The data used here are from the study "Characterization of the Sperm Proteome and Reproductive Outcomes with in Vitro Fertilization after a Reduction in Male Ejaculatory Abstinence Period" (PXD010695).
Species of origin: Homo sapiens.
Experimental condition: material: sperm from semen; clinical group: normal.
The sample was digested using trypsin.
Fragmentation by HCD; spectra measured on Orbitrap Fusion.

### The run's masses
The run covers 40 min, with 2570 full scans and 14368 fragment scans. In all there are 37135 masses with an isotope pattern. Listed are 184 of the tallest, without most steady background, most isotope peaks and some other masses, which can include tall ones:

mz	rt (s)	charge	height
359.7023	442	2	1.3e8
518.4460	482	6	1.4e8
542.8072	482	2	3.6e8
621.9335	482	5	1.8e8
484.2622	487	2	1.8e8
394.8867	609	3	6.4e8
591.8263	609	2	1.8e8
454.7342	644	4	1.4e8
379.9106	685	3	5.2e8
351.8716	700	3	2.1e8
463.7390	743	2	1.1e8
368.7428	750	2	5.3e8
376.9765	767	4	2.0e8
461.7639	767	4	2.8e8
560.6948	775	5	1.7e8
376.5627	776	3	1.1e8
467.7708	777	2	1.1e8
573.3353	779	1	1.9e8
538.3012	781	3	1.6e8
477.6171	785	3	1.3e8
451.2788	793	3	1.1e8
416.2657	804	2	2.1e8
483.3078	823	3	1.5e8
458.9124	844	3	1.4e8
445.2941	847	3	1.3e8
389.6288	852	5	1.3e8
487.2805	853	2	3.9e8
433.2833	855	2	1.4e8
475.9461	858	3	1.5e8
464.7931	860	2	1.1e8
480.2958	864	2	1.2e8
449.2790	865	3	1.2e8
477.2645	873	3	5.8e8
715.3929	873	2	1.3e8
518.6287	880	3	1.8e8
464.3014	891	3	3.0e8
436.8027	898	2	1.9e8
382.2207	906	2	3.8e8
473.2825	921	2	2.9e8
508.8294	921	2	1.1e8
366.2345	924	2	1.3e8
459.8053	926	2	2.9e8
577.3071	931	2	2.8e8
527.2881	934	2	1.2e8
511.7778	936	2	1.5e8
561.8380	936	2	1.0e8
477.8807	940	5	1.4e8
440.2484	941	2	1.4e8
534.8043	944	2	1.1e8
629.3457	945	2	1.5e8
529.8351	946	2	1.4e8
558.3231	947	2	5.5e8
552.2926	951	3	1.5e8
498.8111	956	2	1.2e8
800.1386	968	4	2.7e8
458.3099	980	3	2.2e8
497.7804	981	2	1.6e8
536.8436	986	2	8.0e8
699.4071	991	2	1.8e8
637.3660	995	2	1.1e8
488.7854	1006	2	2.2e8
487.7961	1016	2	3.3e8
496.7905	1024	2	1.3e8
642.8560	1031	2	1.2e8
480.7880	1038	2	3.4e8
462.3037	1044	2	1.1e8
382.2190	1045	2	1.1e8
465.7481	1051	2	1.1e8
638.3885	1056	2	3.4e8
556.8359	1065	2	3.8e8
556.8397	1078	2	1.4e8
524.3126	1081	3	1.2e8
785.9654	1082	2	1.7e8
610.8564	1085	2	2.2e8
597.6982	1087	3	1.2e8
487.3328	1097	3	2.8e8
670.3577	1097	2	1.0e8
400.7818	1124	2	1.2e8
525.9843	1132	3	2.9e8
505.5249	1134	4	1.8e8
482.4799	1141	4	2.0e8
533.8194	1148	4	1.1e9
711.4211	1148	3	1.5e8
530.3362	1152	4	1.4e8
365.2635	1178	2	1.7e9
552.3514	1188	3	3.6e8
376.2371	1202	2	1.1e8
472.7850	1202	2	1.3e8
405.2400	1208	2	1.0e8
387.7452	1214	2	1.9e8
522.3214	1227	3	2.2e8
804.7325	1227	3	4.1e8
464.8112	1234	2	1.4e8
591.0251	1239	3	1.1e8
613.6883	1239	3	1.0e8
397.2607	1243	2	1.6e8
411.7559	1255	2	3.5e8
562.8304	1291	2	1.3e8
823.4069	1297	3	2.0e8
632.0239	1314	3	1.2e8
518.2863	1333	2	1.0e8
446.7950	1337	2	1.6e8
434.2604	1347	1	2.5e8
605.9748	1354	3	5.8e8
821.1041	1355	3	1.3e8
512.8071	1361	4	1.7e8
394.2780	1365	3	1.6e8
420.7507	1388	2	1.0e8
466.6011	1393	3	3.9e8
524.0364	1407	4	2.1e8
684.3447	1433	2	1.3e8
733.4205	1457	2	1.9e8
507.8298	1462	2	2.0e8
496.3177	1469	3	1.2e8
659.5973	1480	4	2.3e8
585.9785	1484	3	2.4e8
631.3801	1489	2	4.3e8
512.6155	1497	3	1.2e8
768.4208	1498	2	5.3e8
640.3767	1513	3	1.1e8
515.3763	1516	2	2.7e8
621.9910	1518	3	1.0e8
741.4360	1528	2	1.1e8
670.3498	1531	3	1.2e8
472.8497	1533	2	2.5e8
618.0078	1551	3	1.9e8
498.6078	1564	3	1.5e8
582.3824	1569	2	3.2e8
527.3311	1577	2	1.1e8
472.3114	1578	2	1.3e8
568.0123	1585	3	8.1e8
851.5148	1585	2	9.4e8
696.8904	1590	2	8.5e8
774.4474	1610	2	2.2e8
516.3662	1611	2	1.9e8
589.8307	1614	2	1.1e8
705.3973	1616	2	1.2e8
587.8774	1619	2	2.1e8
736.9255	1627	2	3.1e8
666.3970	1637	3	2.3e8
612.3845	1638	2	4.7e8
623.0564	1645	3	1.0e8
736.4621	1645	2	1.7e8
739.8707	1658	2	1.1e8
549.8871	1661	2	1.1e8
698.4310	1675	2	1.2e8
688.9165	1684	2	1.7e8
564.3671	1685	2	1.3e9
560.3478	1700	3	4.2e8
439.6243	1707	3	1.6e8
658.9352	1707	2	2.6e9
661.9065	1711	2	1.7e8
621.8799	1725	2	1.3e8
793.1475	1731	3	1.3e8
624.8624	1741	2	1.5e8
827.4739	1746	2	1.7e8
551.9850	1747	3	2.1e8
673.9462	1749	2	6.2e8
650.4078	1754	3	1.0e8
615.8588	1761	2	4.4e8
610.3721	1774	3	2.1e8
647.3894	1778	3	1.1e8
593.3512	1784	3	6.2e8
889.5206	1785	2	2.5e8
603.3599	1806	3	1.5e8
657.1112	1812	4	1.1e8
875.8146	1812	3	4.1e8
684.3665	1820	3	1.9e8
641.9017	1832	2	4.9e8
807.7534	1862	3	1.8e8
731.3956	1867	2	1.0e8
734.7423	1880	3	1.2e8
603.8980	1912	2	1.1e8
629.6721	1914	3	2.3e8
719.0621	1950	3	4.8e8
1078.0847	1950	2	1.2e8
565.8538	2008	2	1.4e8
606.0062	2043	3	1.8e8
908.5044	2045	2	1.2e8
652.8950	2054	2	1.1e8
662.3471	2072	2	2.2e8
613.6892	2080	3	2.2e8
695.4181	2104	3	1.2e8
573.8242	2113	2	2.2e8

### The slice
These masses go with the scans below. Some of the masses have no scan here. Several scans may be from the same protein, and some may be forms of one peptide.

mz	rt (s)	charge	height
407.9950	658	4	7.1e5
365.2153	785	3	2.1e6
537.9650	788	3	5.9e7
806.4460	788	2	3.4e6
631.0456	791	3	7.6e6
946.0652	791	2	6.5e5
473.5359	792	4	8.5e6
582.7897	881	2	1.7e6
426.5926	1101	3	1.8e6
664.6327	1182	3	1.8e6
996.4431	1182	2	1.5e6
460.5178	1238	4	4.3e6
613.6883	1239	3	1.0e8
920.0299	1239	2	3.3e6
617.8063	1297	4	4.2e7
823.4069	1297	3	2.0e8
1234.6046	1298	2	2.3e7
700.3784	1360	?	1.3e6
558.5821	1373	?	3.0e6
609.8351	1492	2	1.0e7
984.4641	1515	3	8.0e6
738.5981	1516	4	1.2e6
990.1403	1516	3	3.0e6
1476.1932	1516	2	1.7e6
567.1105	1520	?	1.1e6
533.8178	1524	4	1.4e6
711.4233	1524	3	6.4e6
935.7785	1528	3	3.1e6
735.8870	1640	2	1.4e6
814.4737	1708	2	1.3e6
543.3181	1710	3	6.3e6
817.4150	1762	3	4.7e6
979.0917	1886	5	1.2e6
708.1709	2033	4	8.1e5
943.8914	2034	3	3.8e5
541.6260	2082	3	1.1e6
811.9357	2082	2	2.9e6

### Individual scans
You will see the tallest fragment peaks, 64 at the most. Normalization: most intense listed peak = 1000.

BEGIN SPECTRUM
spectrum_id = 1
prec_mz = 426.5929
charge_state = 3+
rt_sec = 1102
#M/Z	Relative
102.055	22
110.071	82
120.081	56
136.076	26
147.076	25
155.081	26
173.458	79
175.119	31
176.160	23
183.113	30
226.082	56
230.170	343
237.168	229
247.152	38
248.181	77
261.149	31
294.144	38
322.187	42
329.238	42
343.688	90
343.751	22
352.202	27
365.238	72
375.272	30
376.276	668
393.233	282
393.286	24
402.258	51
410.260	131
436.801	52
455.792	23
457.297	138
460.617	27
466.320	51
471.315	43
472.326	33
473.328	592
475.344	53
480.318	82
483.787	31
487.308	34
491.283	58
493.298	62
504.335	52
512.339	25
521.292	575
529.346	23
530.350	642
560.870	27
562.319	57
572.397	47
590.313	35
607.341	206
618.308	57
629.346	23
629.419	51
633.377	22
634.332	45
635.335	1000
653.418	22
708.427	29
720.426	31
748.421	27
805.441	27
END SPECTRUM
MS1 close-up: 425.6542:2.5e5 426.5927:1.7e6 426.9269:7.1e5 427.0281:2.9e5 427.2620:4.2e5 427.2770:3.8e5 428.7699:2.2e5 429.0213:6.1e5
Possible sequences:
1) [TMT6plex]-YQNIGPK[TMT6plex] [99%]
From: Aldehyde oxidase (AOX1, Q06278)
Fragment annotation: [(376.276, "y_1"), (473.328, "y_2"), (237.168, "y_2^2"), (530.350, "y_3"), (393.233, "b_1"), (521.292, "b_2"), (635.335, "b_3"), (748.421, "b_4"), (805.441, "b_5"), (512.339, "y_3-H2O"), (618.308, "b_3-NH3"), (365.238, "a_1"), (493.298, "a_2"), (607.341, "a_3"), (720.426, "a_4"), (155.081, "GP internal"), (136.076, "imm(Y)"), (230.170, "cleaved tag")]

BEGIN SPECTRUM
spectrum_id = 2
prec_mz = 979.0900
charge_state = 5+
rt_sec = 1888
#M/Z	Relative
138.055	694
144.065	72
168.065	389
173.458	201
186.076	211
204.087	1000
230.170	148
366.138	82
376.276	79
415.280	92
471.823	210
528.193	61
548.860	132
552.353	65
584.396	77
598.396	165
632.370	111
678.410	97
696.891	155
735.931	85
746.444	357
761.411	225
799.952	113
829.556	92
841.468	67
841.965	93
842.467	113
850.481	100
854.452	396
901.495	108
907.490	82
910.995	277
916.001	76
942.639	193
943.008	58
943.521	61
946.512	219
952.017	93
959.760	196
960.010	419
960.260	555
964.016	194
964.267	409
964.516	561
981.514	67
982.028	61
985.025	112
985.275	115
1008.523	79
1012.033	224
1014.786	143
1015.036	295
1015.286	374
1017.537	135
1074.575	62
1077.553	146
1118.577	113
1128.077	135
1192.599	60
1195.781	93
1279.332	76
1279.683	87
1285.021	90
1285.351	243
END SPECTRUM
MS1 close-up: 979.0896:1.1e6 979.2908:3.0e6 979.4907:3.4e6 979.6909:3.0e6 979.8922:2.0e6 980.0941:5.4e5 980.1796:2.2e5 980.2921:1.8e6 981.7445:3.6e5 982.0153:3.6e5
Possible sequences:
1) [TMT6plex]-LK[TMT6plex]ELPGVC[Carbamidomethyl]NETMMALWEEC[Carbamidomethyl]K[TMT6plex]PC[Carbamidomethyl]LK[TMT6plex] carrying about 1038 Da of N-glycan of unsettled composition [90%]
From: Clusterin (CLU, P10909)
Fragment annotation: [(376.276, "y_1"), (746.444, "y_4"), (552.353, "y_5^2"), (632.370, "y_6^2"), (696.891, "y_7^2"), (761.411, "y_8^2"), (854.452, "y_9^2"), (910.995, "y_10^2"), (946.512, "y_11^2"), (1012.033, "y_12^2"), (1077.553, "y_13^2"), (1128.077, "y_14^2"), (1192.599, "y_15^2"), (829.556, "b_3"), (415.280, "b_3^2"), (942.639, "b_4"), (471.823, "b_4^2"), (548.860, "b_6^2"), (1195.781, "b_7"), (598.396, "b_7^2"), (678.410, "b_8^2"), (799.952, "b_10^2"), (850.481, "b_11^2"), (916.001, "b_12^2"), (981.514, "b_13^2"), (841.468, "b_11-H2O^2"), (841.965, "b_11-NH3^2"), (907.490, "b_12-NH3^2"), (1008.523, "b_14-NH3^2"), (138.055, "ox HexNAc fragment"), (144.065, "ox HexNAc fragment"), (168.065, "ox HexNAc-2H2O"), (186.076, "ox HexNAc-H2O"), (204.087, "ox HexNAc"), (366.138, "ox HexHexNAc"), (528.193, "ox Hex2HexNAc"), (964.016, "Y0^4"), (1014.786, "Y1^4"), (1285.021, "Y0^3"), (230.170, "cleaved tag"), (842.467, "b_11-NH3^2+i"), (964.267, "Y0^4+i"), (964.516, "Y0^4+2i"), (1015.036, "Y1^4+i"), (1015.286, "Y1^4+2i"), (1285.351, "Y0^3+i")]

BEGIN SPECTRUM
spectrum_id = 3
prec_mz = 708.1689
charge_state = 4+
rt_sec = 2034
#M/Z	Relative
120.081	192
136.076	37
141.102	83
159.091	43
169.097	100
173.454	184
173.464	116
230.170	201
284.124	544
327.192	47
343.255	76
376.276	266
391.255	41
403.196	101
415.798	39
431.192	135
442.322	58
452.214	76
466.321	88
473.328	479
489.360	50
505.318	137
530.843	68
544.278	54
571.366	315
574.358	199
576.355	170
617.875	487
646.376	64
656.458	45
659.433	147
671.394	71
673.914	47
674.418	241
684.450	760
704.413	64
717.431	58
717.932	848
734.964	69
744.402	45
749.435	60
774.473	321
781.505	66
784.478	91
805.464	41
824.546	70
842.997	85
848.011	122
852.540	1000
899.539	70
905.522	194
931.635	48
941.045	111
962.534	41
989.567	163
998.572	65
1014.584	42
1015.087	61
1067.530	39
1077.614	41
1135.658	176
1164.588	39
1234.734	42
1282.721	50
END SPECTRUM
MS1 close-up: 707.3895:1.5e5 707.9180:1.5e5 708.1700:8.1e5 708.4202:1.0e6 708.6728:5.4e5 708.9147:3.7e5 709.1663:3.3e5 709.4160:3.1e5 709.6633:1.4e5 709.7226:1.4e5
Possible sequences:
1) [TMT6plex]-IVELPAPADFLSLSSETK[TMT6plex]PK[TMT6plex] [99%]
From: Enhancer of mRNA-decapping protein 4 (EDC4, Q6P2E9)
Fragment annotation: [(376.276, "y_1"), (473.328, "y_2"), (415.798, "y_3^2"), (931.635, "y_4"), (466.321, "y_4^2"), (530.843, "y_5^2"), (574.358, "y_6^2"), (1234.734, "y_7"), (617.875, "y_7^2"), (674.418, "y_8^2"), (717.932, "y_9^2"), (774.473, "y_10^2"), (848.011, "y_11^2"), (905.522, "y_12^2"), (941.045, "y_13^2"), (989.567, "y_14^2"), (343.255, "b_1"), (442.322, "b_2"), (571.366, "b_3"), (684.450, "b_4"), (781.505, "b_5"), (852.540, "b_6"), (1135.658, "b_9"), (1282.721, "b_10"), (656.458, "a_4"), (824.546, "a_6"), (141.102, "PA-CO internal"), (169.097, "PA internal"), (284.124, "PAD internal"), (431.192, "PADF internal"), (452.214, "PAPAD internal"), (544.278, "PADFL internal"), (120.081, "imm(F)"), (230.170, "cleaved tag")]

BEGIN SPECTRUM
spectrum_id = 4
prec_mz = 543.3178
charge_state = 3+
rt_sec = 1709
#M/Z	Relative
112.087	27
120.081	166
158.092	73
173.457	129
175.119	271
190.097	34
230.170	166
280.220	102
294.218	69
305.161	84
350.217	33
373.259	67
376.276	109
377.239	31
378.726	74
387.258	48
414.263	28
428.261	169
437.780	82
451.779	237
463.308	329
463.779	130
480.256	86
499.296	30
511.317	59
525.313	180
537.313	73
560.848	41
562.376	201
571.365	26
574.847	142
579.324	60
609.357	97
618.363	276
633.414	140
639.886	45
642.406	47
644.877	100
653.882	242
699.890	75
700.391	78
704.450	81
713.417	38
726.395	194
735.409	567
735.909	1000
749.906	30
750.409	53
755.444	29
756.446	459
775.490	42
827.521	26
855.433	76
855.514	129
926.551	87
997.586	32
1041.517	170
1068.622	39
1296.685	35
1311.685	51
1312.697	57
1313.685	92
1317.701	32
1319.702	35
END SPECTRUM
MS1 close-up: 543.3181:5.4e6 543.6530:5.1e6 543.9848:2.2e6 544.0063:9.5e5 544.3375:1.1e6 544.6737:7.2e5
Possible sequences:
1) [TMT6plex]-K[TMT6plex]WEFVSAFR [99%]
From: Aldehyde oxidase (AOX1, Q06278)
Fragment annotation: [(175.119, "y_1"), (480.256, "y_4"), (579.324, "y_5"), (726.395, "y_6"), (855.433, "y_7"), (1041.517, "y_8"), (294.218, "b_1^2"), (387.258, "b_2^2"), (451.779, "b_3^2"), (525.313, "b_4^2"), (574.847, "b_5^2"), (618.363, "b_6^2"), (653.882, "b_7^2"), (158.092, "y_1-NH3"), (305.161, "y_2-NH3"), (609.357, "b_6-H2O^2"), (644.877, "b_7-H2O^2"), (537.313, "parent-H2O^3"), (112.087, "imm(R-NH3)"), (120.081, "imm(F)"), (230.170, "cleaved tag")]
Looks chimeric with: [TMT6plex]-DLLAGGVAAAVSK[TMT6plex], charge 3, m/z 544.01; its peaks: y_1 376.276, y_2 463.308, y_3 562.376, b_3 571.365, y_4 633.414, b_4 642.406, y_5 704.450, b_6 756.446, y_6 775.490, b_7 855.514, b_8 926.551, b_9 997.586, b_10 1068.622

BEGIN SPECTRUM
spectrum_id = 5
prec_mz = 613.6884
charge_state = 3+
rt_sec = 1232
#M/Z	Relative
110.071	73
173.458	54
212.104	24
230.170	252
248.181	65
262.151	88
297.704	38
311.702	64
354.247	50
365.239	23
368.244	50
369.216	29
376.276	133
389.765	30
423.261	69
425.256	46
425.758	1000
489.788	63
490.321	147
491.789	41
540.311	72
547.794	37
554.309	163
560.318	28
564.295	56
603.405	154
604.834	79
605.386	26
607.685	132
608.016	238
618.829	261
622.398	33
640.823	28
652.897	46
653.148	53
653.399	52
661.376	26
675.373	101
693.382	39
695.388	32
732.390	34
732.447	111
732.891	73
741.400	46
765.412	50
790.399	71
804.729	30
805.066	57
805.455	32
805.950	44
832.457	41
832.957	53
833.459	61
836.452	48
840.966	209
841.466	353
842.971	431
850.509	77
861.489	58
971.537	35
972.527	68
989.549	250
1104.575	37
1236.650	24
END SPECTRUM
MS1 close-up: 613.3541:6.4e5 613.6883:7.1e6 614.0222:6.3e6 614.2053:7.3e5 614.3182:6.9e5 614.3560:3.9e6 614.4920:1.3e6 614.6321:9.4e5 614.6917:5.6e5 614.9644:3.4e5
Possible sequences:
1) [TMT6plex]-QLESRIEELNK[TMT6plex] + a sodium ion in place of a proton (+21.982 Da) (site open) [90%]
From: Coiled-coil domain-containing protein 186 (CCDC186, Q7Z3E2)
Fragment annotation: [(376.276, "y_1"), (490.321, "y_2"), (603.405, "y_3"), (732.447, "y_4"), (861.489, "y_5"), (741.400, "y_10^2"), (489.788, "b_6^2"), (554.309, "b_7^2"), (1236.650, "b_8"), (618.829, "b_8^2"), (675.373, "b_9^2"), (732.390, "b_10^2"), (732.891, "y_10-NH3^2"), (607.685, "parent-H2O^3"), (608.016, "parent-NH3^3"), (230.170, "cleaved tag")]

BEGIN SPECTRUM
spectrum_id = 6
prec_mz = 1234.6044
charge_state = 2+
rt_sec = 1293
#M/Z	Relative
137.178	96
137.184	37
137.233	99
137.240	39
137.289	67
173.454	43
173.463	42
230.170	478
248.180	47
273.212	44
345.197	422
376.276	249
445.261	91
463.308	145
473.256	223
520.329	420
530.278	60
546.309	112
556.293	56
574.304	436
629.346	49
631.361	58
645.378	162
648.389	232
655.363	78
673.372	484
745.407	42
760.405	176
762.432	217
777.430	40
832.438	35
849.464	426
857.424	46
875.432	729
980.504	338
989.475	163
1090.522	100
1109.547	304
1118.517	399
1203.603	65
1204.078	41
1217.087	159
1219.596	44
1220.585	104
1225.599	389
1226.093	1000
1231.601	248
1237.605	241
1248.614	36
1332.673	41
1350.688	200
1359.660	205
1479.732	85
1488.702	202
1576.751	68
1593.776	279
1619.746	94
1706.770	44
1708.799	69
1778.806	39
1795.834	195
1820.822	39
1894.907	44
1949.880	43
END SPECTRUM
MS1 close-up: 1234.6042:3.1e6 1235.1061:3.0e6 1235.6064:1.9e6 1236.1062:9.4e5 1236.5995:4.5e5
Possible sequences:
1) [TMT6plex]-DQTVSDNELQEMSNQGSK[TMT6plex] [99%]
From: Clusterin (CLU, P10909)
Fragment annotation: [(376.276, "y_1"), (463.308, "y_2"), (520.329, "y_3"), (648.389, "y_4"), (762.432, "y_5"), (849.464, "y_6"), (980.504, "y_7"), (1109.547, "y_8"), (1237.605, "y_9"), (1350.688, "y_10"), (1479.732, "y_11"), (1593.776, "y_12"), (1708.799, "y_13"), (1795.834, "y_14"), (1894.907, "y_15"), (345.197, "b_1"), (473.256, "b_2"), (574.304, "b_3"), (673.372, "b_4"), (760.405, "b_5"), (875.432, "b_6"), (989.475, "b_7"), (1118.517, "b_8"), (1231.601, "b_9"), (1359.660, "b_10"), (1488.702, "b_11"), (1619.746, "b_12"), (1706.770, "b_13"), (1820.822, "b_14"), (631.361, "y_4-NH3"), (745.407, "y_5-NH3"), (832.438, "y_6-NH3"), (1219.596, "y_9-H2O"), (1220.585, "y_9-NH3"), (1332.673, "y_10-H2O"), (1576.751, "y_12-NH3"), (1778.806, "y_14-NH3"), (556.293, "b_3-H2O"), (655.363, "b_4-H2O"), (857.424, "b_6-H2O"), (445.261, "a_2"), (546.309, "a_3"), (645.378, "a_4"), (1090.522, "a_8"), (1203.603, "a_9"), (1225.599, "parent-H2O^2"), (1226.093, "parent-NH3^2"), (230.170, "cleaved tag")]

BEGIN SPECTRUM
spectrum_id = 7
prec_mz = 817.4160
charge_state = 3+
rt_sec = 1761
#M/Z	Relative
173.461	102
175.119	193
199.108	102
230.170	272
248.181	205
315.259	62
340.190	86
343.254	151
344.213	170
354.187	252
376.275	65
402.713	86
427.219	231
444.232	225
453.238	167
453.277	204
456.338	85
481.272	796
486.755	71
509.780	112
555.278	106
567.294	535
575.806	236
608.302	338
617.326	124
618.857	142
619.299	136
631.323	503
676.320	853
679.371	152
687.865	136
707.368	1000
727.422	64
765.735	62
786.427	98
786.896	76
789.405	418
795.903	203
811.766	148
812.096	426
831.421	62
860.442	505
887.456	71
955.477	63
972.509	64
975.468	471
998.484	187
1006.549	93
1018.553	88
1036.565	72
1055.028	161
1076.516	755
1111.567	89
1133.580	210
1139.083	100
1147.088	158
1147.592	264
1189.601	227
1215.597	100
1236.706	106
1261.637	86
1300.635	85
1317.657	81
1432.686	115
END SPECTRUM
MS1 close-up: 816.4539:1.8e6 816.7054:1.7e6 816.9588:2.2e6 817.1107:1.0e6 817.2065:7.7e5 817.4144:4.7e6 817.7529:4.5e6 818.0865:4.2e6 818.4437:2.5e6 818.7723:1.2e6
Possible sequences:
1) [TMT6plex]-NHPEPTLDQLTDALGGNLC[Carbamidomethyl]R [99%]
From: Aldehyde oxidase (AOX1, Q06278)
Fragment annotation: [(175.119, "y_1"), (619.299, "y_5"), (676.320, "y_6"), (789.405, "y_7"), (860.442, "y_8"), (975.468, "y_9"), (1076.516, "y_10"), (1189.601, "y_11"), (1317.657, "y_12"), (1432.686, "y_13"), (344.213, "b_1"), (481.272, "b_2"), (707.368, "b_4"), (354.187, "b_4^2"), (402.713, "b_5^2"), (453.238, "b_6^2"), (1018.553, "b_7"), (509.780, "b_7^2"), (1133.580, "b_8"), (567.294, "b_8^2"), (1261.637, "b_9"), (631.323, "b_9^2"), (687.865, "b_10^2"), (795.903, "b_12^2"), (831.421, "b_13^2"), (1300.635, "y_12-NH3"), (887.456, "b_6-H2O"), (444.232, "b_6-H2O^2"), (786.896, "b_12-H2O^2"), (453.277, "a_2"), (679.371, "a_4"), (199.108, "PT internal"), (427.219, "PTLD internal"), (555.278, "PTLDQ internal"), (230.170, "cleaved tag")]

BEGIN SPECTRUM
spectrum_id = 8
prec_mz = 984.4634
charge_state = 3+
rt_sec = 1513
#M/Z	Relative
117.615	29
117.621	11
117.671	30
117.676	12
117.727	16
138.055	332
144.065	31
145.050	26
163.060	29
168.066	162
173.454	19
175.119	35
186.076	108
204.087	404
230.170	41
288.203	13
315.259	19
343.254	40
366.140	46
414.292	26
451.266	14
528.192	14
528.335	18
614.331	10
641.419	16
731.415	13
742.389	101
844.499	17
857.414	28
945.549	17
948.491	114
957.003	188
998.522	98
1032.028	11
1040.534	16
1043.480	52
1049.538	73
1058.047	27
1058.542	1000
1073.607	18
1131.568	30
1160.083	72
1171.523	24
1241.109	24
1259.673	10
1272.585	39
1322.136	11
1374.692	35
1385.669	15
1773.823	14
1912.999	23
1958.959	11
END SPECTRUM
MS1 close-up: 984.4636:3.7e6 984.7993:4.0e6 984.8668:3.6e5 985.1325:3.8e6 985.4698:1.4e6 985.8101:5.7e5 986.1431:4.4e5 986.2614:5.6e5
Possible sequences:
1) [TMT6plex]-LAN[Glycan:HexNAc2Hex3Fuc1]LTQGEDQYYLR [90%]
From: Clusterin (CLU, P10909)
Fragment annotation: [(175.119, "y_1"), (288.203, "y_2"), (451.266, "y_3"), (614.331, "y_4"), (742.389, "y_5"), (857.414, "y_6"), (1043.480, "y_8"), (1272.585, "y_10"), (1385.669, "y_11"), (343.254, "b_1"), (414.292, "b_2"), (528.335, "b_3"), (641.419, "b_4"), (315.259, "a_1"), (138.055, "ox HexNAc fragment"), (144.065, "ox HexNAc fragment"), (168.066, "ox HexNAc-2H2O"), (186.076, "ox HexNAc-H2O"), (204.087, "ox HexNAc"), (366.140, "ox HexHexNAc"), (528.192, "ox Hex2HexNAc"), (957.003, "Y0^2"), (1058.542, "Y1^2"), (1131.568, "Y1+Fuc^2"), (1160.083, "Y2^2"), (1241.109, "Y3^2"), (1322.136, "Y4^2"), (1912.999, "Y0"), (230.170, "cleaved tag")]

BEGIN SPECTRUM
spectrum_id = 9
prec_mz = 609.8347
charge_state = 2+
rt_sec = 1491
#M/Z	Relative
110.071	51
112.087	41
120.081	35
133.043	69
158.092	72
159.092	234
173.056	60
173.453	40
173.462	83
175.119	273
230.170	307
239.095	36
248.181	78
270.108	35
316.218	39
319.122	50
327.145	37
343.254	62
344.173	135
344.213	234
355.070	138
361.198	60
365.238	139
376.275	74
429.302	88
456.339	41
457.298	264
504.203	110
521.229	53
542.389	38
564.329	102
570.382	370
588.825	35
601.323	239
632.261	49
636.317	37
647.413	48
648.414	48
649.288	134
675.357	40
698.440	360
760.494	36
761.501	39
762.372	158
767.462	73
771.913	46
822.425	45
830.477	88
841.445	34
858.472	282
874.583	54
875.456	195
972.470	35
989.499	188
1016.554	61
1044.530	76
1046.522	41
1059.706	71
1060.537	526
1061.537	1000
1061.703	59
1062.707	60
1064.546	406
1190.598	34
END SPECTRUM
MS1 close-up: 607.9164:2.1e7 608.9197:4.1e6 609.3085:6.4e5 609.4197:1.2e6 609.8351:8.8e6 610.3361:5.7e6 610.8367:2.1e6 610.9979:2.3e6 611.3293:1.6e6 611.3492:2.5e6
Possible sequences:
1) [TMT6plex]-NLIQC[Carbamidomethyl]WR [99%]
From: Aldehyde oxidase (AOX1, Q06278)
Fragment annotation: [(175.119, "y_1"), (361.198, "y_2"), (521.229, "y_3"), (649.288, "y_4"), (762.372, "y_5"), (875.456, "y_6"), (344.213, "b_1"), (457.298, "b_2"), (570.382, "b_3"), (698.440, "b_4"), (858.472, "b_5"), (158.092, "y_1-NH3"), (344.173, "y_2-NH3"), (504.203, "y_3-NH3"), (632.261, "y_4-NH3"), (841.445, "b_5-NH3"), (316.218, "a_1"), (429.302, "a_2"), (542.389, "a_3"), (830.477, "a_5"), (601.323, "parent-NH3^2"), (112.087, "imm(R-NH3)"), (133.043, "imm(C(cam))"), (159.092, "imm(W)"), (230.170, "cleaved tag")]

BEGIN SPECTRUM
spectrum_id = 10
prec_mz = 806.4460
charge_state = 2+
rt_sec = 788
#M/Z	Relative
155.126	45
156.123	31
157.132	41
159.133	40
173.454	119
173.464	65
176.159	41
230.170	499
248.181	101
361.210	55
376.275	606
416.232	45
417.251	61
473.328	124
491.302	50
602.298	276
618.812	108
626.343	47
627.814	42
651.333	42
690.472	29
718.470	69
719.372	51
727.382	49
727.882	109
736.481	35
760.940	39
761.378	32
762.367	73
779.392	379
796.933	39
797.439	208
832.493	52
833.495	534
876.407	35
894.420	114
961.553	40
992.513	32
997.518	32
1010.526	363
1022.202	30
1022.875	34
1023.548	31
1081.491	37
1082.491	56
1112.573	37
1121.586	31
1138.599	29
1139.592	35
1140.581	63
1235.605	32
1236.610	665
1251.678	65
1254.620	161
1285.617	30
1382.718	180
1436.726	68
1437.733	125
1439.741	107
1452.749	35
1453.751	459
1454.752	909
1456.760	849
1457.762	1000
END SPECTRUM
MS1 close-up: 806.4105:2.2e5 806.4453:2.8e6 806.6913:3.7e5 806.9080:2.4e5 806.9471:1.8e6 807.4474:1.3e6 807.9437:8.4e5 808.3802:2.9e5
Possible sequences:
1) [TMT6plex]-MK[TMT6plex]DQC[Carbamidomethyl]DK[TMT6plex] [99%]
From: Clusterin (CLU, P10909)
Fragment annotation: [(376.275, "y_1"), (491.302, "y_2"), (651.333, "y_3"), (779.392, "y_4"), (894.420, "y_5"), (1251.678, "y_6"), (626.343, "y_6^2"), (361.210, "b_1"), (718.470, "b_2"), (833.495, "b_3"), (961.553, "b_4"), (1121.586, "b_5"), (1236.610, "b_6"), (618.812, "b_6^2"), (761.378, "y_4-H2O"), (762.367, "y_4-NH3"), (876.407, "y_5-H2O"), (690.472, "a_2"), (797.439, "parent-H2O^2"), (230.170, "cleaved tag")]

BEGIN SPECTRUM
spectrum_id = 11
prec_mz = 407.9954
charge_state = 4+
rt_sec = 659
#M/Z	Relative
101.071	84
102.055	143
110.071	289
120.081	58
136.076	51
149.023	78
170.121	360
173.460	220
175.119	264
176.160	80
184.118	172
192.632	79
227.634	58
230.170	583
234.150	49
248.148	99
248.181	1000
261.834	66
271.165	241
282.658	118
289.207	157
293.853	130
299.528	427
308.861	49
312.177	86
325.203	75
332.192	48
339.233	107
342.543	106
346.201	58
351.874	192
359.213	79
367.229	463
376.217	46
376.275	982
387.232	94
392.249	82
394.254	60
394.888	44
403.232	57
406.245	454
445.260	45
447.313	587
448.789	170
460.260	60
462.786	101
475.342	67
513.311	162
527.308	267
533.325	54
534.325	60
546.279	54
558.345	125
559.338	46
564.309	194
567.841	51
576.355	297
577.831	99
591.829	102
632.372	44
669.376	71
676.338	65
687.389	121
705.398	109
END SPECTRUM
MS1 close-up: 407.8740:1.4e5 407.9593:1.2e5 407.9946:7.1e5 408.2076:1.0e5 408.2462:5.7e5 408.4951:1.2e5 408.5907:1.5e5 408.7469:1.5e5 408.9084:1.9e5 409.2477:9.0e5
Possible sequences: unassigned

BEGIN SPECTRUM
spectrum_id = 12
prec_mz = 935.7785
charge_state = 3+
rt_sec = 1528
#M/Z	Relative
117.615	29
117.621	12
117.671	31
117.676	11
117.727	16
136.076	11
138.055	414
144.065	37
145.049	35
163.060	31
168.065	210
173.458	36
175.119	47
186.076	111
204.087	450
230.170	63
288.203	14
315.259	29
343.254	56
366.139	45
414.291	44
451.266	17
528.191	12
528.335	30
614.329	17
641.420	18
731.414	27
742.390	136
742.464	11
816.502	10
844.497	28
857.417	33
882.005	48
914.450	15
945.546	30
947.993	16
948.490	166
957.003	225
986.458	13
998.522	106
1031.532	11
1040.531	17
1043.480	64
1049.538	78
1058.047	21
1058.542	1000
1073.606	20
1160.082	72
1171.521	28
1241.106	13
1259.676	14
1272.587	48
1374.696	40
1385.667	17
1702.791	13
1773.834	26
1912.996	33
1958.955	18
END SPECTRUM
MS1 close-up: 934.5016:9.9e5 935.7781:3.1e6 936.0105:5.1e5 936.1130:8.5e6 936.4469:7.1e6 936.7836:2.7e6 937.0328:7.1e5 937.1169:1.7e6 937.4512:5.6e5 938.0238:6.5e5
Possible sequences:
1) [TMT6plex]-LAN[Glycan:HexNAc2Hex3]LTQGEDQYYLR [90%]
From: Clusterin (CLU, P10909)
Fragment annotation: [(175.119, "y_1"), (288.203, "y_2"), (451.266, "y_3"), (614.329, "y_4"), (742.390, "y_5"), (857.417, "y_6"), (986.458, "y_7"), (1043.480, "y_8"), (1272.587, "y_10"), (1385.667, "y_11"), (343.254, "b_1"), (414.291, "b_2"), (528.335, "b_3"), (641.420, "b_4"), (742.464, "b_5"), (315.259, "a_1"), (138.055, "ox HexNAc fragment"), (144.065, "ox HexNAc fragment"), (168.065, "ox HexNAc-2H2O"), (186.076, "ox HexNAc-H2O"), (204.087, "ox HexNAc"), (366.139, "ox HexHexNAc"), (528.191, "ox Hex2HexNAc"), (957.003, "Y0^2"), (1058.542, "Y1^2"), (1160.082, "Y2^2"), (1241.106, "Y3^2"), (1912.996, "Y0"), (136.076, "imm(Y)"), (230.170, "cleaved tag")]

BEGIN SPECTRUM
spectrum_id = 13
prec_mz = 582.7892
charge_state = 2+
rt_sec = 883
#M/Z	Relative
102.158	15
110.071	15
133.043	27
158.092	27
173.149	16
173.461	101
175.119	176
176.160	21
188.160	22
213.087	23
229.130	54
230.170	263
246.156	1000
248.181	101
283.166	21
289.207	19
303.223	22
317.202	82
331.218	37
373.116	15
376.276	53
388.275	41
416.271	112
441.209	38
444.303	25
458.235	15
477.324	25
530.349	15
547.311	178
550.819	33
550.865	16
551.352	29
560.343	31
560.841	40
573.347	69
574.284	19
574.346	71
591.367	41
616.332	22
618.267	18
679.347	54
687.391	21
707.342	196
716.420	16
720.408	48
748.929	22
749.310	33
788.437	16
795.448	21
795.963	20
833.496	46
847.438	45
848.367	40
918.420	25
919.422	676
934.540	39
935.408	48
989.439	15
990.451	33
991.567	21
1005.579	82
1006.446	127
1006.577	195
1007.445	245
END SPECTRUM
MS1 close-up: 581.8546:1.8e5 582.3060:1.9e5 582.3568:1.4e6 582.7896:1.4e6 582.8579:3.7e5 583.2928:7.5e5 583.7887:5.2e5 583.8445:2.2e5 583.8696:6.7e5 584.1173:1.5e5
Possible sequences:
1) [TMT6plex]-SVMC[Carbamidomethyl]PDAR [99%]
From: Progranulin (GRN, P28799)
Fragment annotation: [(175.119, "y_1"), (246.156, "y_2"), (458.235, "y_4"), (618.267, "y_5"), (749.310, "y_6"), (848.367, "y_7"), (317.202, "b_1"), (416.271, "b_2"), (547.311, "b_3"), (707.342, "b_4"), (919.422, "b_6"), (990.451, "b_7"), (158.092, "y_1-NH3"), (229.130, "y_2-NH3"), (441.209, "y_4-NH3"), (289.207, "a_1"), (388.275, "a_2"), (679.347, "a_4"), (213.087, "PD internal"), (373.116, "C[Carbamidomethyl]PD internal"), (133.043, "imm(C(cam))"), (230.170, "cleaved tag")]

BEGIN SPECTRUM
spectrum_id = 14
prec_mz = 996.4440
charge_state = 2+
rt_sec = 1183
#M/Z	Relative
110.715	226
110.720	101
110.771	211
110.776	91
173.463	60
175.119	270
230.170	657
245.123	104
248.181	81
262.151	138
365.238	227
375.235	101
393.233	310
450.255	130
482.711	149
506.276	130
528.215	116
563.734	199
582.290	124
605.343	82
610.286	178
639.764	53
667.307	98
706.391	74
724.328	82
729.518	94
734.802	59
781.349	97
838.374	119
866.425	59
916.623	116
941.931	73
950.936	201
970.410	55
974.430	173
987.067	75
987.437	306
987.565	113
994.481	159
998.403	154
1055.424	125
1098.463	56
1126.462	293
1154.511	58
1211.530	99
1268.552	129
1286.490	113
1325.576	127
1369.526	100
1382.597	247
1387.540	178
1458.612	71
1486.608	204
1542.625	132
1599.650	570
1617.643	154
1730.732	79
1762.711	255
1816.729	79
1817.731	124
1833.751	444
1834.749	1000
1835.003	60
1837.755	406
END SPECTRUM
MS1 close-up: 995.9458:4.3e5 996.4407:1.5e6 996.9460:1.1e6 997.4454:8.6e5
Possible sequences:
1) [TMT6plex]-YGC[Carbamidomethyl]GGGGC[Carbamidomethyl]GAC[Carbamidomethyl]TVMISR [99%]
From: Aldehyde oxidase (AOX1, Q06278)
Fragment annotation: [(175.119, "y_1"), (262.151, "y_2"), (375.235, "y_3"), (506.276, "y_4"), (605.343, "y_5"), (706.391, "y_6"), (866.425, "y_7"), (994.481, "y_9"), (1154.511, "y_10"), (1211.530, "y_11"), (1268.552, "y_12"), (1325.576, "y_13"), (1382.597, "y_14"), (1542.625, "y_15"), (1599.650, "y_16"), (393.233, "b_1"), (450.255, "b_2"), (610.286, "b_3"), (667.307, "b_4"), (724.328, "b_5"), (781.349, "b_6"), (838.374, "b_7"), (998.403, "b_8"), (1055.424, "b_9"), (1126.462, "b_10"), (1286.490, "b_11"), (1387.540, "b_12"), (1486.608, "b_13"), (1617.643, "b_14"), (1730.732, "b_15"), (245.123, "y_2-NH3"), (1369.526, "b_12-H2O"), (365.238, "a_1"), (582.290, "a_3"), (970.410, "a_8"), (1098.463, "a_10"), (1458.612, "a_13"), (987.437, "parent-H2O^2"), (230.170, "cleaved tag")]

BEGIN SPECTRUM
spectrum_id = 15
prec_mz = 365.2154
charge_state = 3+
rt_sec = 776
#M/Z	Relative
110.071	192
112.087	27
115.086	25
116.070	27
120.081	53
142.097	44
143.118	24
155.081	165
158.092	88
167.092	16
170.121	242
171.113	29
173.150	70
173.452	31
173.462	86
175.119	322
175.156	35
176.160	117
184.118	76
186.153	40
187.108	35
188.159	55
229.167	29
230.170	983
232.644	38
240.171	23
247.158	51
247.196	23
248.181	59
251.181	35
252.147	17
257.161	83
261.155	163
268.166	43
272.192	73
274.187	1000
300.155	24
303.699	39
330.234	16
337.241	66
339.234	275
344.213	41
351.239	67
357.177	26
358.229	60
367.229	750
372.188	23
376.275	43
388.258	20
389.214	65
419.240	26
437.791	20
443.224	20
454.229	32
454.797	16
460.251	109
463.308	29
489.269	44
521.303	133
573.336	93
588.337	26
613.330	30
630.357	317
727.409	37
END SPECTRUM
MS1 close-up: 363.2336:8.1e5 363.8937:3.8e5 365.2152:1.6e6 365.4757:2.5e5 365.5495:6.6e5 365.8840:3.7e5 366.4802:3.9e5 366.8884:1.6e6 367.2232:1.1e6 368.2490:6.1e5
Possible sequences:
1) [TMT6plex]-HPGLADVR [99%]
From: Molybdopterin synthase sulfur carrier subunit (MOCS2, O96033)
Fragment annotation: [(175.119, "y_1"), (274.187, "y_2"), (389.214, "y_3"), (460.251, "y_4"), (573.336, "y_5"), (630.357, "y_6"), (727.409, "y_7"), (367.229, "b_1"), (184.118, "b_1^2"), (232.644, "b_2^2"), (521.303, "b_3"), (261.155, "b_3^2"), (158.092, "y_1-NH3"), (257.161, "y_2-NH3"), (372.188, "y_3-NH3"), (443.224, "y_4-NH3"), (613.330, "y_6-NH3"), (252.147, "b_3-H2O^2"), (344.213, "b_5-H2O^2"), (339.234, "a_1"), (143.118, "GL-CO internal"), (155.081, "PG internal"), (171.113, "GL internal"), (268.166, "PGL internal"), (300.155, "LAD internal"), (357.177, "GLAD internal"), (454.229, "PGLAD internal"), (110.071, "imm(H)"), (112.087, "imm(R-NH3)"), (230.170, "cleaved tag")]

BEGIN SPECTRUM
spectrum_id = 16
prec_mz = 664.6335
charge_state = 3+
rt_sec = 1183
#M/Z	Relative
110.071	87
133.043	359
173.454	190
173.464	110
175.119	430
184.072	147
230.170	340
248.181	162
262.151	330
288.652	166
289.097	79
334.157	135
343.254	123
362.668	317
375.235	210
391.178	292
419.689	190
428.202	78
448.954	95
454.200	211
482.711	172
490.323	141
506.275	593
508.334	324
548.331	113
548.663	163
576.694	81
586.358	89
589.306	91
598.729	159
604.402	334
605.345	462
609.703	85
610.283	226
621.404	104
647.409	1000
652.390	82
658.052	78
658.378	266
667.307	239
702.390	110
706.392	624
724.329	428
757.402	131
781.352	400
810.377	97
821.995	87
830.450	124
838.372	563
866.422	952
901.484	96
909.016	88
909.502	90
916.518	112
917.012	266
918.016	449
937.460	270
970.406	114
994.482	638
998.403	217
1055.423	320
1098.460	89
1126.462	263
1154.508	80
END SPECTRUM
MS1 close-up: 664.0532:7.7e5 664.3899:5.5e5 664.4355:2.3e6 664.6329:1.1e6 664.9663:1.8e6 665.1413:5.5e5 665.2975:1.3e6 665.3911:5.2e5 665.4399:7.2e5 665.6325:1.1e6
Same neutral mass as scan 14, at another charge and at about the same time. Recurring here: scan 14's y_2, y_3, y_4, y_5, y_6, y_7, y_9 and y_10.
Possible sequences:
1) [TMT6plex]-YGC[Carbamidomethyl]GGGGC[Carbamidomethyl]GAC[Carbamidomethyl]TVMISR [99%]
From: Aldehyde oxidase (AOX1, Q06278)
Fragment annotation: [(175.119, "y_1"), (262.151, "y_2"), (375.235, "y_3"), (506.275, "y_4"), (605.345, "y_5"), (706.392, "y_6"), (866.422, "y_7"), (937.460, "y_8"), (994.482, "y_9"), (1154.508, "y_10"), (610.283, "b_3"), (667.307, "b_4"), (724.329, "b_5"), (781.352, "b_6"), (838.372, "b_7"), (998.403, "b_8"), (1055.423, "b_9"), (1126.462, "b_10"), (810.377, "a_7"), (970.406, "a_8"), (1098.460, "a_10"), (289.097, "C[Carbamidomethyl]GA internal"), (133.043, "imm(C(cam))"), (230.170, "cleaved tag")]
Looks chimeric with: [TMT6plex]-VK[TMT6plex]ADK[TMT6plex]DSPNLAQLQQASR, charge 4, m/z 664.89; its peaks: y_5 589.306, y_6 702.390, y_7 830.450, y_8 901.484

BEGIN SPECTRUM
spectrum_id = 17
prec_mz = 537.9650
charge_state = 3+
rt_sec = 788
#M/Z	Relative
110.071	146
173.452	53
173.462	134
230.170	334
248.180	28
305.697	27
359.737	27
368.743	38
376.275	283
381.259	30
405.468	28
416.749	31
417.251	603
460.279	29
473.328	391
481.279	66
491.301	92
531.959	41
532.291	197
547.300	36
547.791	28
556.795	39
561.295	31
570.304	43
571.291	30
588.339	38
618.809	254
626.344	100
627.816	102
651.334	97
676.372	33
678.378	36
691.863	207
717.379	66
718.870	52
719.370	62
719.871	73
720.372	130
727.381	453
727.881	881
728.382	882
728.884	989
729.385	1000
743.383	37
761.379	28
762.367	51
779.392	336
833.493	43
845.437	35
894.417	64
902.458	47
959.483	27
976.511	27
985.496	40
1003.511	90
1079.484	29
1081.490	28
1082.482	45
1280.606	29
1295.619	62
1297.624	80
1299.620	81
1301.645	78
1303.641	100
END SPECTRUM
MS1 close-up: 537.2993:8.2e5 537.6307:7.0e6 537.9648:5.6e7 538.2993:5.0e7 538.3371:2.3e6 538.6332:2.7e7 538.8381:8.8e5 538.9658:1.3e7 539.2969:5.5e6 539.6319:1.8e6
Same neutral mass as scan 10, in a different charge state and at about the same time. The peaks in common include that scan's b_3, b_6^2, y_1, y_2, y_3, y_4, y_5 and y_6^2.
Possible sequences:
1) [TMT6plex]-MK[TMT6plex]DQC[Carbamidomethyl]DK[TMT6plex] [99%]
From: Clusterin (CLU, P10909)
Fragment annotation: [(376.275, "y_1"), (491.301, "y_2"), (651.334, "y_3"), (779.392, "y_4"), (894.417, "y_5"), (626.344, "y_6^2"), (359.737, "b_2^2"), (833.493, "b_3"), (417.251, "b_3^2"), (481.279, "b_4^2"), (561.295, "b_5^2"), (618.809, "b_6^2"), (761.379, "y_4-H2O"), (762.367, "y_4-NH3"), (531.959, "parent-H2O^3"), (532.291, "parent-NH3^3"), (230.170, "cleaved tag")]
Looks chimeric with: [TMT6plex]-VMQEQGTHPK[TMT6plex], charge 3, m/z 538.30; its peaks: b_2 460.279, y_2 473.328, b_3 588.339, b_4 717.379, b_5 845.437, b_6 902.458, b_7 1003.511

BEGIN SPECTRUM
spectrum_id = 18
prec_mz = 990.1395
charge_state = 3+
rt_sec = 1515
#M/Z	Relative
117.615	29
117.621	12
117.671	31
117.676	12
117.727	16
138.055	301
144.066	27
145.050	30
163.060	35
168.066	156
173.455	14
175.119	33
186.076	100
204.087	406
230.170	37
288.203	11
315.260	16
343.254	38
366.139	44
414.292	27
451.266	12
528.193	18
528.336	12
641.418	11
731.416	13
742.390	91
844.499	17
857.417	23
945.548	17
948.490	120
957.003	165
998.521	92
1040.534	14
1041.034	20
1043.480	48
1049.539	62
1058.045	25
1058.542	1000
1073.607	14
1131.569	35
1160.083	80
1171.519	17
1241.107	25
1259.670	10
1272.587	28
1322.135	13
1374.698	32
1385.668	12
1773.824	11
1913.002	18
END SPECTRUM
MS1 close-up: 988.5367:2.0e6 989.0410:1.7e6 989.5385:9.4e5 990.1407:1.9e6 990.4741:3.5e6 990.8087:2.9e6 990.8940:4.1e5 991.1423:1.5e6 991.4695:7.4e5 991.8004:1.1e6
Possible sequences:
1) [TMT6plex]-LANLTQGEDQYYLR carrying about 1054 Da of N-glycan of unsettled composition, taking the precursor as the M+1 isotope peak [90%]
From: Clusterin (CLU, P10909)
Fragment annotation: [(175.119, "y_1"), (288.203, "y_2"), (451.266, "y_3"), (742.390, "y_5"), (857.417, "y_6"), (1043.480, "y_8"), (1272.587, "y_10"), (1385.668, "y_11"), (343.254, "b_1"), (414.292, "b_2"), (528.336, "b_3"), (641.418, "b_4"), (315.260, "a_1"), (138.055, "ox HexNAc fragment"), (144.066, "ox HexNAc fragment"), (168.066, "ox HexNAc-2H2O"), (186.076, "ox HexNAc-H2O"), (204.087, "ox HexNAc"), (366.139, "ox HexHexNAc"), (528.193, "ox Hex2HexNAc"), (957.003, "Y0^2"), (1058.542, "Y1^2"), (1160.083, "Y2^2"), (1241.107, "Y3^2"), (1322.135, "Y4^2"), (1913.002, "Y0"), (230.170, "cleaved tag")]

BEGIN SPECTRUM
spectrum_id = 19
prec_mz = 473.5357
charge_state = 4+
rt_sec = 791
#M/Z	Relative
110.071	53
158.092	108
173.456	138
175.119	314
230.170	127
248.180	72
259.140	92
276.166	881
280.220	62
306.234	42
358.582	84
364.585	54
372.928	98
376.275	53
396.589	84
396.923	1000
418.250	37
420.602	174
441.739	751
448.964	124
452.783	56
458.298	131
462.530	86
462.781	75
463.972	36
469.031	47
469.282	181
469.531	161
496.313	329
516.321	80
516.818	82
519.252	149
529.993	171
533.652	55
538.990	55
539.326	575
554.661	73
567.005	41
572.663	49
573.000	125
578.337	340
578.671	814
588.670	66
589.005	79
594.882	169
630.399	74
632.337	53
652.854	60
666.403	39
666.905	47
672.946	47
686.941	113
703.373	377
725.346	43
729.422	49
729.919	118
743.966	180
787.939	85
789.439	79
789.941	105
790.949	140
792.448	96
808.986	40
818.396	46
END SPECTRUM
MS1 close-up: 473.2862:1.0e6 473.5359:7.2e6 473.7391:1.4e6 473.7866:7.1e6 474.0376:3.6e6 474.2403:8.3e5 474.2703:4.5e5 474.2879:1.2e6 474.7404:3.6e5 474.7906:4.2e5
Possible sequences:
1) [TMT6plex]-K[TMT6plex]K[TMT6plex]EDALNETR [99%]
From: Clusterin (CLU, P10909)
Fragment annotation: [(175.119, "y_1"), (276.166, "y_2"), (519.252, "y_4"), (632.337, "y_5"), (703.373, "y_6"), (818.396, "y_7"), (652.854, "y_9^2"), (358.582, "b_3^3"), (594.882, "b_4^2"), (396.923, "b_4^3"), (630.399, "b_5^2"), (420.602, "b_5^3"), (686.941, "b_6^2"), (458.298, "b_6^3"), (743.966, "b_7^2"), (496.313, "b_7^3"), (539.326, "b_8^3"), (158.092, "y_1-NH3"), (259.140, "y_2-NH3"), (469.031, "parent-H2O^4"), (469.282, "parent-NH3^4"), (230.170, "cleaved tag"), (469.531, "parent-NH3^4+i")]

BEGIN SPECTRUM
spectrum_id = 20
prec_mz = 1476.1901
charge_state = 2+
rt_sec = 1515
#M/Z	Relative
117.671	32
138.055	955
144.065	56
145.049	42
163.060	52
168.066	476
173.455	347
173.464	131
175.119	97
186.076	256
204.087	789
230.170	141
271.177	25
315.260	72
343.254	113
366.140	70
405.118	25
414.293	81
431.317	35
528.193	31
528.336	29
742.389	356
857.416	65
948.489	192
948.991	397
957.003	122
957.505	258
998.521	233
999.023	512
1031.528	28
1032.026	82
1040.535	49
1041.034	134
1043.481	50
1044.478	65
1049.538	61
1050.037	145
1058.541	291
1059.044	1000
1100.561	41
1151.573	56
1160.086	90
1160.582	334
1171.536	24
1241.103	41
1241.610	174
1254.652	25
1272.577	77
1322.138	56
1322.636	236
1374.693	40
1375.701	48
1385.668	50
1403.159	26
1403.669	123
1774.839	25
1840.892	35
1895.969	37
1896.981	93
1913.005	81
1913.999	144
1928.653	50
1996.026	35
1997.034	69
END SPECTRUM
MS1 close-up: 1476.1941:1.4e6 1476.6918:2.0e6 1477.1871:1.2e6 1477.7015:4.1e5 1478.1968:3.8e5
Possible sequences:
1) [TMT6plex]-LANLTQGEDQYYLR plus an N-glycan near 1038 Da; its composition is open [90%]
From: Clusterin (CLU, P10909)
Fragment annotation: [(175.119, "y_1"), (742.389, "y_5"), (857.416, "y_6"), (1043.481, "y_8"), (1171.536, "y_9"), (1272.577, "y_10"), (1385.668, "y_11"), (343.254, "b_1"), (414.293, "b_2"), (528.336, "b_3"), (271.177, "y_2-NH3"), (315.260, "a_1"), (138.055, "ox HexNAc fragment"), (144.065, "ox HexNAc fragment"), (168.066, "ox HexNAc-2H2O"), (186.076, "ox HexNAc-H2O"), (204.087, "ox HexNAc"), (366.140, "ox HexHexNAc"), (528.193, "ox Hex2HexNAc"), (957.003, "Y0^2"), (1058.541, "Y1^2"), (1160.086, "Y2^2"), (1241.103, "Y3^2"), (1322.138, "Y4^2"), (1403.159, "Y5^2"), (1913.005, "Y0"), (230.170, "cleaved tag"), (957.505, "Y0^2+i"), (1044.478, "y_8+i"), (1913.999, "Y0+i")]

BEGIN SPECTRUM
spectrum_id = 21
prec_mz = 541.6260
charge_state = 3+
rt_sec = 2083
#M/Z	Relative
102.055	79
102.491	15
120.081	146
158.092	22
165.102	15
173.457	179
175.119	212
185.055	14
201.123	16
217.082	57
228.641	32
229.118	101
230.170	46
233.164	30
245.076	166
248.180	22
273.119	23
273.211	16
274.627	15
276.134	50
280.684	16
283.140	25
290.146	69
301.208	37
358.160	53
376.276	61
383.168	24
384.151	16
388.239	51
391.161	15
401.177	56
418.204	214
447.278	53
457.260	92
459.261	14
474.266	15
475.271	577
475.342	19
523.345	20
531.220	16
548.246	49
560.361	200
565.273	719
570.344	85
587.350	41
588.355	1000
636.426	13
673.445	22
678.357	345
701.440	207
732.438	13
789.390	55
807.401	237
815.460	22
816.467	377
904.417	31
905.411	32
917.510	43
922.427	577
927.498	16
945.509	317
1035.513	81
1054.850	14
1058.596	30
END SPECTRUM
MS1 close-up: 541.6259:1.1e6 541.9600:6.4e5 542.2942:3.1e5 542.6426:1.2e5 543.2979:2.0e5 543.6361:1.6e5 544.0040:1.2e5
Possible sequences:
1) [TMT6plex]-ASSIIDELFQDR [99%]
From: Clusterin (CLU, P10909)
Fragment annotation: [(175.119, "y_1"), (290.146, "y_2"), (418.204, "y_3"), (565.273, "y_4"), (283.140, "y_4^2"), (678.357, "y_5"), (807.401, "y_6"), (922.427, "y_7"), (1035.513, "y_8"), (301.208, "b_1"), (388.239, "b_2"), (475.271, "b_3"), (588.355, "b_4"), (701.440, "b_5"), (816.467, "b_6"), (945.509, "b_7"), (1058.596, "b_8"), (158.092, "y_1-NH3"), (273.119, "y_2-NH3"), (401.177, "y_3-NH3"), (548.246, "y_4-NH3"), (274.627, "y_4-NH3^2"), (789.390, "y_6-H2O"), (904.417, "y_7-H2O"), (457.260, "b_3-H2O"), (570.344, "b_4-H2O"), (927.498, "b_7-H2O"), (273.211, "a_1"), (447.278, "a_3"), (560.361, "a_4"), (673.445, "a_5"), (917.510, "a_7"), (201.123, "SI internal"), (217.082, "DE-CO internal"), (229.118, "ID internal"), (245.076, "DE internal"), (276.134, "FQ internal"), (358.160, "IDE internal"), (391.161, "FQD internal"), (102.055, "imm(E)"), (120.081, "imm(F)"), (230.170, "cleaved tag")]

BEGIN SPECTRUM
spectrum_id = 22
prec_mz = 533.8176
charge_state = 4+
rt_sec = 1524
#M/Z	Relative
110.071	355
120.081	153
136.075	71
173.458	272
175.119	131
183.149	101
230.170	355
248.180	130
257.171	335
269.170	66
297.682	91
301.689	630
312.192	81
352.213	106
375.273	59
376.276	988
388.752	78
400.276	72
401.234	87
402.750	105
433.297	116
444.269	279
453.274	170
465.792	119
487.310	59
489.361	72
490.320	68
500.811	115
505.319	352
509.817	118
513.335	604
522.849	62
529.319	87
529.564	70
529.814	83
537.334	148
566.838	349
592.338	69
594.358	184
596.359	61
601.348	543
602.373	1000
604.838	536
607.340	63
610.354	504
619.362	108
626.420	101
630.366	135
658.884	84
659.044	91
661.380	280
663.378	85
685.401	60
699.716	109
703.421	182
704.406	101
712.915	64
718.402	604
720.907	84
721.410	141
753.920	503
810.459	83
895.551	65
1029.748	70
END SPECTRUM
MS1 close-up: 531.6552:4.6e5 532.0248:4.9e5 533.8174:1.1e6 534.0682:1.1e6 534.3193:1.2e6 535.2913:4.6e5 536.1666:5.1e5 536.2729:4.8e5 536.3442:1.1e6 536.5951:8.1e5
Possible sequences:
1) [TMT6plex]-GLHGPLTLNSPLTPEK[TMT6plex] [99%]
From: Aldehyde oxidase (AOX1, Q06278)
Fragment annotation: [(376.276, "y_1"), (505.319, "y_2"), (602.373, "y_3"), (301.689, "y_3^2"), (703.421, "y_4"), (352.213, "y_4^2"), (400.276, "b_2"), (537.334, "b_3"), (269.170, "b_3^2"), (594.358, "b_4"), (297.682, "b_4^2"), (402.750, "b_6^2"), (453.274, "b_7^2"), (509.817, "b_8^2"), (566.838, "b_9^2"), (610.354, "b_10^2"), (658.884, "b_11^2"), (487.310, "y_2-H2O"), (895.551, "y_6-H2O"), (712.915, "y_11-NH3^2"), (444.269, "b_7-H2O^2"), (500.811, "b_8-H2O^2"), (601.348, "b_10-H2O^2"), (529.319, "parent-H2O^4"), (529.564, "parent-NH3^4"), (312.192, "PLT internal"), (110.071, "imm(H)"), (230.170, "cleaved tag"), (529.814, "parent-NH3^4+i")]

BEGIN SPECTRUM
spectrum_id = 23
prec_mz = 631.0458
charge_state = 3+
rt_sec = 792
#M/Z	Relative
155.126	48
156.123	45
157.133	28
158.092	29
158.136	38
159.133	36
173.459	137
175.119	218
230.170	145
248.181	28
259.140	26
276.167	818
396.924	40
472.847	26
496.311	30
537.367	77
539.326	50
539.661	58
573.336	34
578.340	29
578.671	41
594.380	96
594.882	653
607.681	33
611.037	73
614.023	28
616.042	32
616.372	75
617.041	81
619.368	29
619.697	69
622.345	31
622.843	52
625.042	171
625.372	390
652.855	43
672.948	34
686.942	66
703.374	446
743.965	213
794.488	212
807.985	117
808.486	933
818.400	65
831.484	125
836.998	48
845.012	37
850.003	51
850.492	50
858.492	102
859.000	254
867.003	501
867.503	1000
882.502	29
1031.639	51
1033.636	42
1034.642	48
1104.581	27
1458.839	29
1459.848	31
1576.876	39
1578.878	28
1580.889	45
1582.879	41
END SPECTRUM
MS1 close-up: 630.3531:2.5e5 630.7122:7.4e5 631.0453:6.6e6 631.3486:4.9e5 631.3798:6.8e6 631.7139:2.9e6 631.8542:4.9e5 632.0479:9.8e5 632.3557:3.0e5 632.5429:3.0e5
The same neutral mass as scan 19, in a different charge state and at about the same time. Recurring here: that scan's b_4^2, b_6^2, b_7^2, y_1, y_2, y_6, y_7 and y_9^2.
Possible sequences:
1) [TMT6plex]-K[TMT6plex]K[TMT6plex]EDALNETR [99%]
From: Clusterin (CLU, P10909)
Fragment annotation: [(175.119, "y_1"), (276.167, "y_2"), (703.374, "y_6"), (818.400, "y_7"), (652.855, "y_9^2"), (472.847, "b_2^2"), (537.367, "b_3^2"), (594.882, "b_4^2"), (686.942, "b_6^2"), (743.965, "b_7^2"), (808.486, "b_8^2"), (158.092, "y_1-NH3"), (259.140, "y_2-NH3"), (850.003, "b_9-H2O^2"), (850.492, "b_9-NH3^2"), (625.042, "parent-H2O^3"), (625.372, "parent-NH3^3"), (230.170, "cleaved tag")]

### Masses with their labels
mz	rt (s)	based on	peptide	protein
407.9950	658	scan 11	not assigned	-
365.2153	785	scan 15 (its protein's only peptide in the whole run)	[TMT6plex]-HPGLADVR	MOCS2 (rests on one peptide)
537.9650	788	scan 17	[TMT6plex]-MK[TMT6plex]DQC[Carbamidomethyl]DK[TMT6plex]	CLU
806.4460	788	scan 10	[TMT6plex]-MK[TMT6plex]DQC[Carbamidomethyl]DK[TMT6plex]	CLU
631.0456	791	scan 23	[TMT6plex]-K[TMT6plex]K[TMT6plex]EDALNETR	CLU
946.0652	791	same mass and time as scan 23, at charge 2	[TMT6plex]-K[TMT6plex]K[TMT6plex]EDALNETR	CLU
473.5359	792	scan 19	[TMT6plex]-K[TMT6plex]K[TMT6plex]EDALNETR	CLU
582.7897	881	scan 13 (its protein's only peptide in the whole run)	[TMT6plex]-SVMC[Carbamidomethyl]PDAR	GRN (rests on one peptide)
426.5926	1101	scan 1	[TMT6plex]-YQNIGPK[TMT6plex]	AOX1
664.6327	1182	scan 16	[TMT6plex]-YGC[Carbamidomethyl]GGGGC[Carbamidomethyl]GAC[Carbamidomethyl]TVMISR	AOX1
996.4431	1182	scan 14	[TMT6plex]-YGC[Carbamidomethyl]GGGGC[Carbamidomethyl]GAC[Carbamidomethyl]TVMISR	AOX1
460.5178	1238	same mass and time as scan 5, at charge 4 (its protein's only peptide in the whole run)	[TMT6plex]-QLESRIEELNK[TMT6plex], carrying a sodium ion in place of a proton (+21.982 Da) at an undetermined site	CCDC186 (rests on one peptide)
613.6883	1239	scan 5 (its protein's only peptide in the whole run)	[TMT6plex]-QLESRIEELNK[TMT6plex] and a sodium ion in place of a proton (+21.982 Da), position not fixed by the fragments	CCDC186 (rests on one peptide)
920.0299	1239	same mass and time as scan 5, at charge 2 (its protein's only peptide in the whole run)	[TMT6plex]-QLESRIEELNK[TMT6plex] and a sodium ion in place of a proton (+21.982 Da), position not fixed by the fragments	CCDC186 (rests on one peptide)
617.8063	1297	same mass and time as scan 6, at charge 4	[TMT6plex]-DQTVSDNELQEMSNQGSK[TMT6plex]	CLU
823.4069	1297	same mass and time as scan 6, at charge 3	[TMT6plex]-DQTVSDNELQEMSNQGSK[TMT6plex]	CLU
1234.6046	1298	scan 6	[TMT6plex]-DQTVSDNELQEMSNQGSK[TMT6plex]	CLU
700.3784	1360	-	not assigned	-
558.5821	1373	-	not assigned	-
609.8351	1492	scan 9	[TMT6plex]-NLIQC[Carbamidomethyl]WR	AOX1
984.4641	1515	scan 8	[TMT6plex]-LAN[Glycan:HexNAc2Hex3Fuc1]LTQGEDQYYLR	CLU
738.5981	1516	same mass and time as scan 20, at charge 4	[TMT6plex]-LANLTQGEDQYYLR plus an N-glycan near 1038 Da; its composition is open	CLU
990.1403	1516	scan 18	[TMT6plex]-LANLTQGEDQYYLR, glycosylated (about 1054 Da of glycan, composition uncertain), taking the precursor as the M+1 isotope peak	CLU
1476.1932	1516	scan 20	[TMT6plex]-LANLTQGEDQYYLR with an N-glycan of about 1038 Da, composition not settled	CLU
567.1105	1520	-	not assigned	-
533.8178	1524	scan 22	[TMT6plex]-GLHGPLTLNSPLTPEK[TMT6plex]	AOX1
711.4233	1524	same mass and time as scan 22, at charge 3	[TMT6plex]-GLHGPLTLNSPLTPEK[TMT6plex]	AOX1
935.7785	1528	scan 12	[TMT6plex]-LAN[Glycan:HexNAc2Hex3]LTQGEDQYYLR	CLU
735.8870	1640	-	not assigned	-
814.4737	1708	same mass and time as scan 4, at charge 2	[TMT6plex]-K[TMT6plex]WEFVSAFR	AOX1
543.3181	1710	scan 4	[TMT6plex]-K[TMT6plex]WEFVSAFR	AOX1
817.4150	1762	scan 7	[TMT6plex]-NHPEPTLDQLTDALGGNLC[Carbamidomethyl]R	AOX1
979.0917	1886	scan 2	[TMT6plex]-LK[TMT6plex]ELPGVC[Carbamidomethyl]NETMMALWEEC[Carbamidomethyl]K[TMT6plex]PC[Carbamidomethyl]LK[TMT6plex] with an N-glycan of about 1038 Da, composition not settled	CLU
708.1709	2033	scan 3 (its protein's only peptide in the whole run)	[TMT6plex]-IVELPAPADFLSLSSETK[TMT6plex]PK[TMT6plex]	EDC4 (rests on one peptide)
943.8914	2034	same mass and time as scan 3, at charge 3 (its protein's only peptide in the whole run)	[TMT6plex]-IVELPAPADFLSLSSETK[TMT6plex]PK[TMT6plex]	EDC4 (rests on one peptide)
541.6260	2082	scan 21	[TMT6plex]-ASSIIDELFQDR	CLU
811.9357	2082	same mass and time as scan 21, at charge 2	[TMT6plex]-ASSIIDELFQDR	CLU

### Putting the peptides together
- Scans 1, 4, 7, 9, 14, 16 and 22: 6 peptides of Aldehyde oxidase (AOX1, Q06278). These scans cover residues 42-58, 131-150, 421-429, 567-573, 972-978 and 1295-1310 of its 1338 residues.
- Scans 2, 6, 8, 10, 12, 17, 18, 19, 20, 21 and 23: 6 peptides of Clusterin (CLU, P10909). These scans cover residues 23-40, 80-89, 95-118, 183-194, 298-304 and 372-385 of its 449 residues.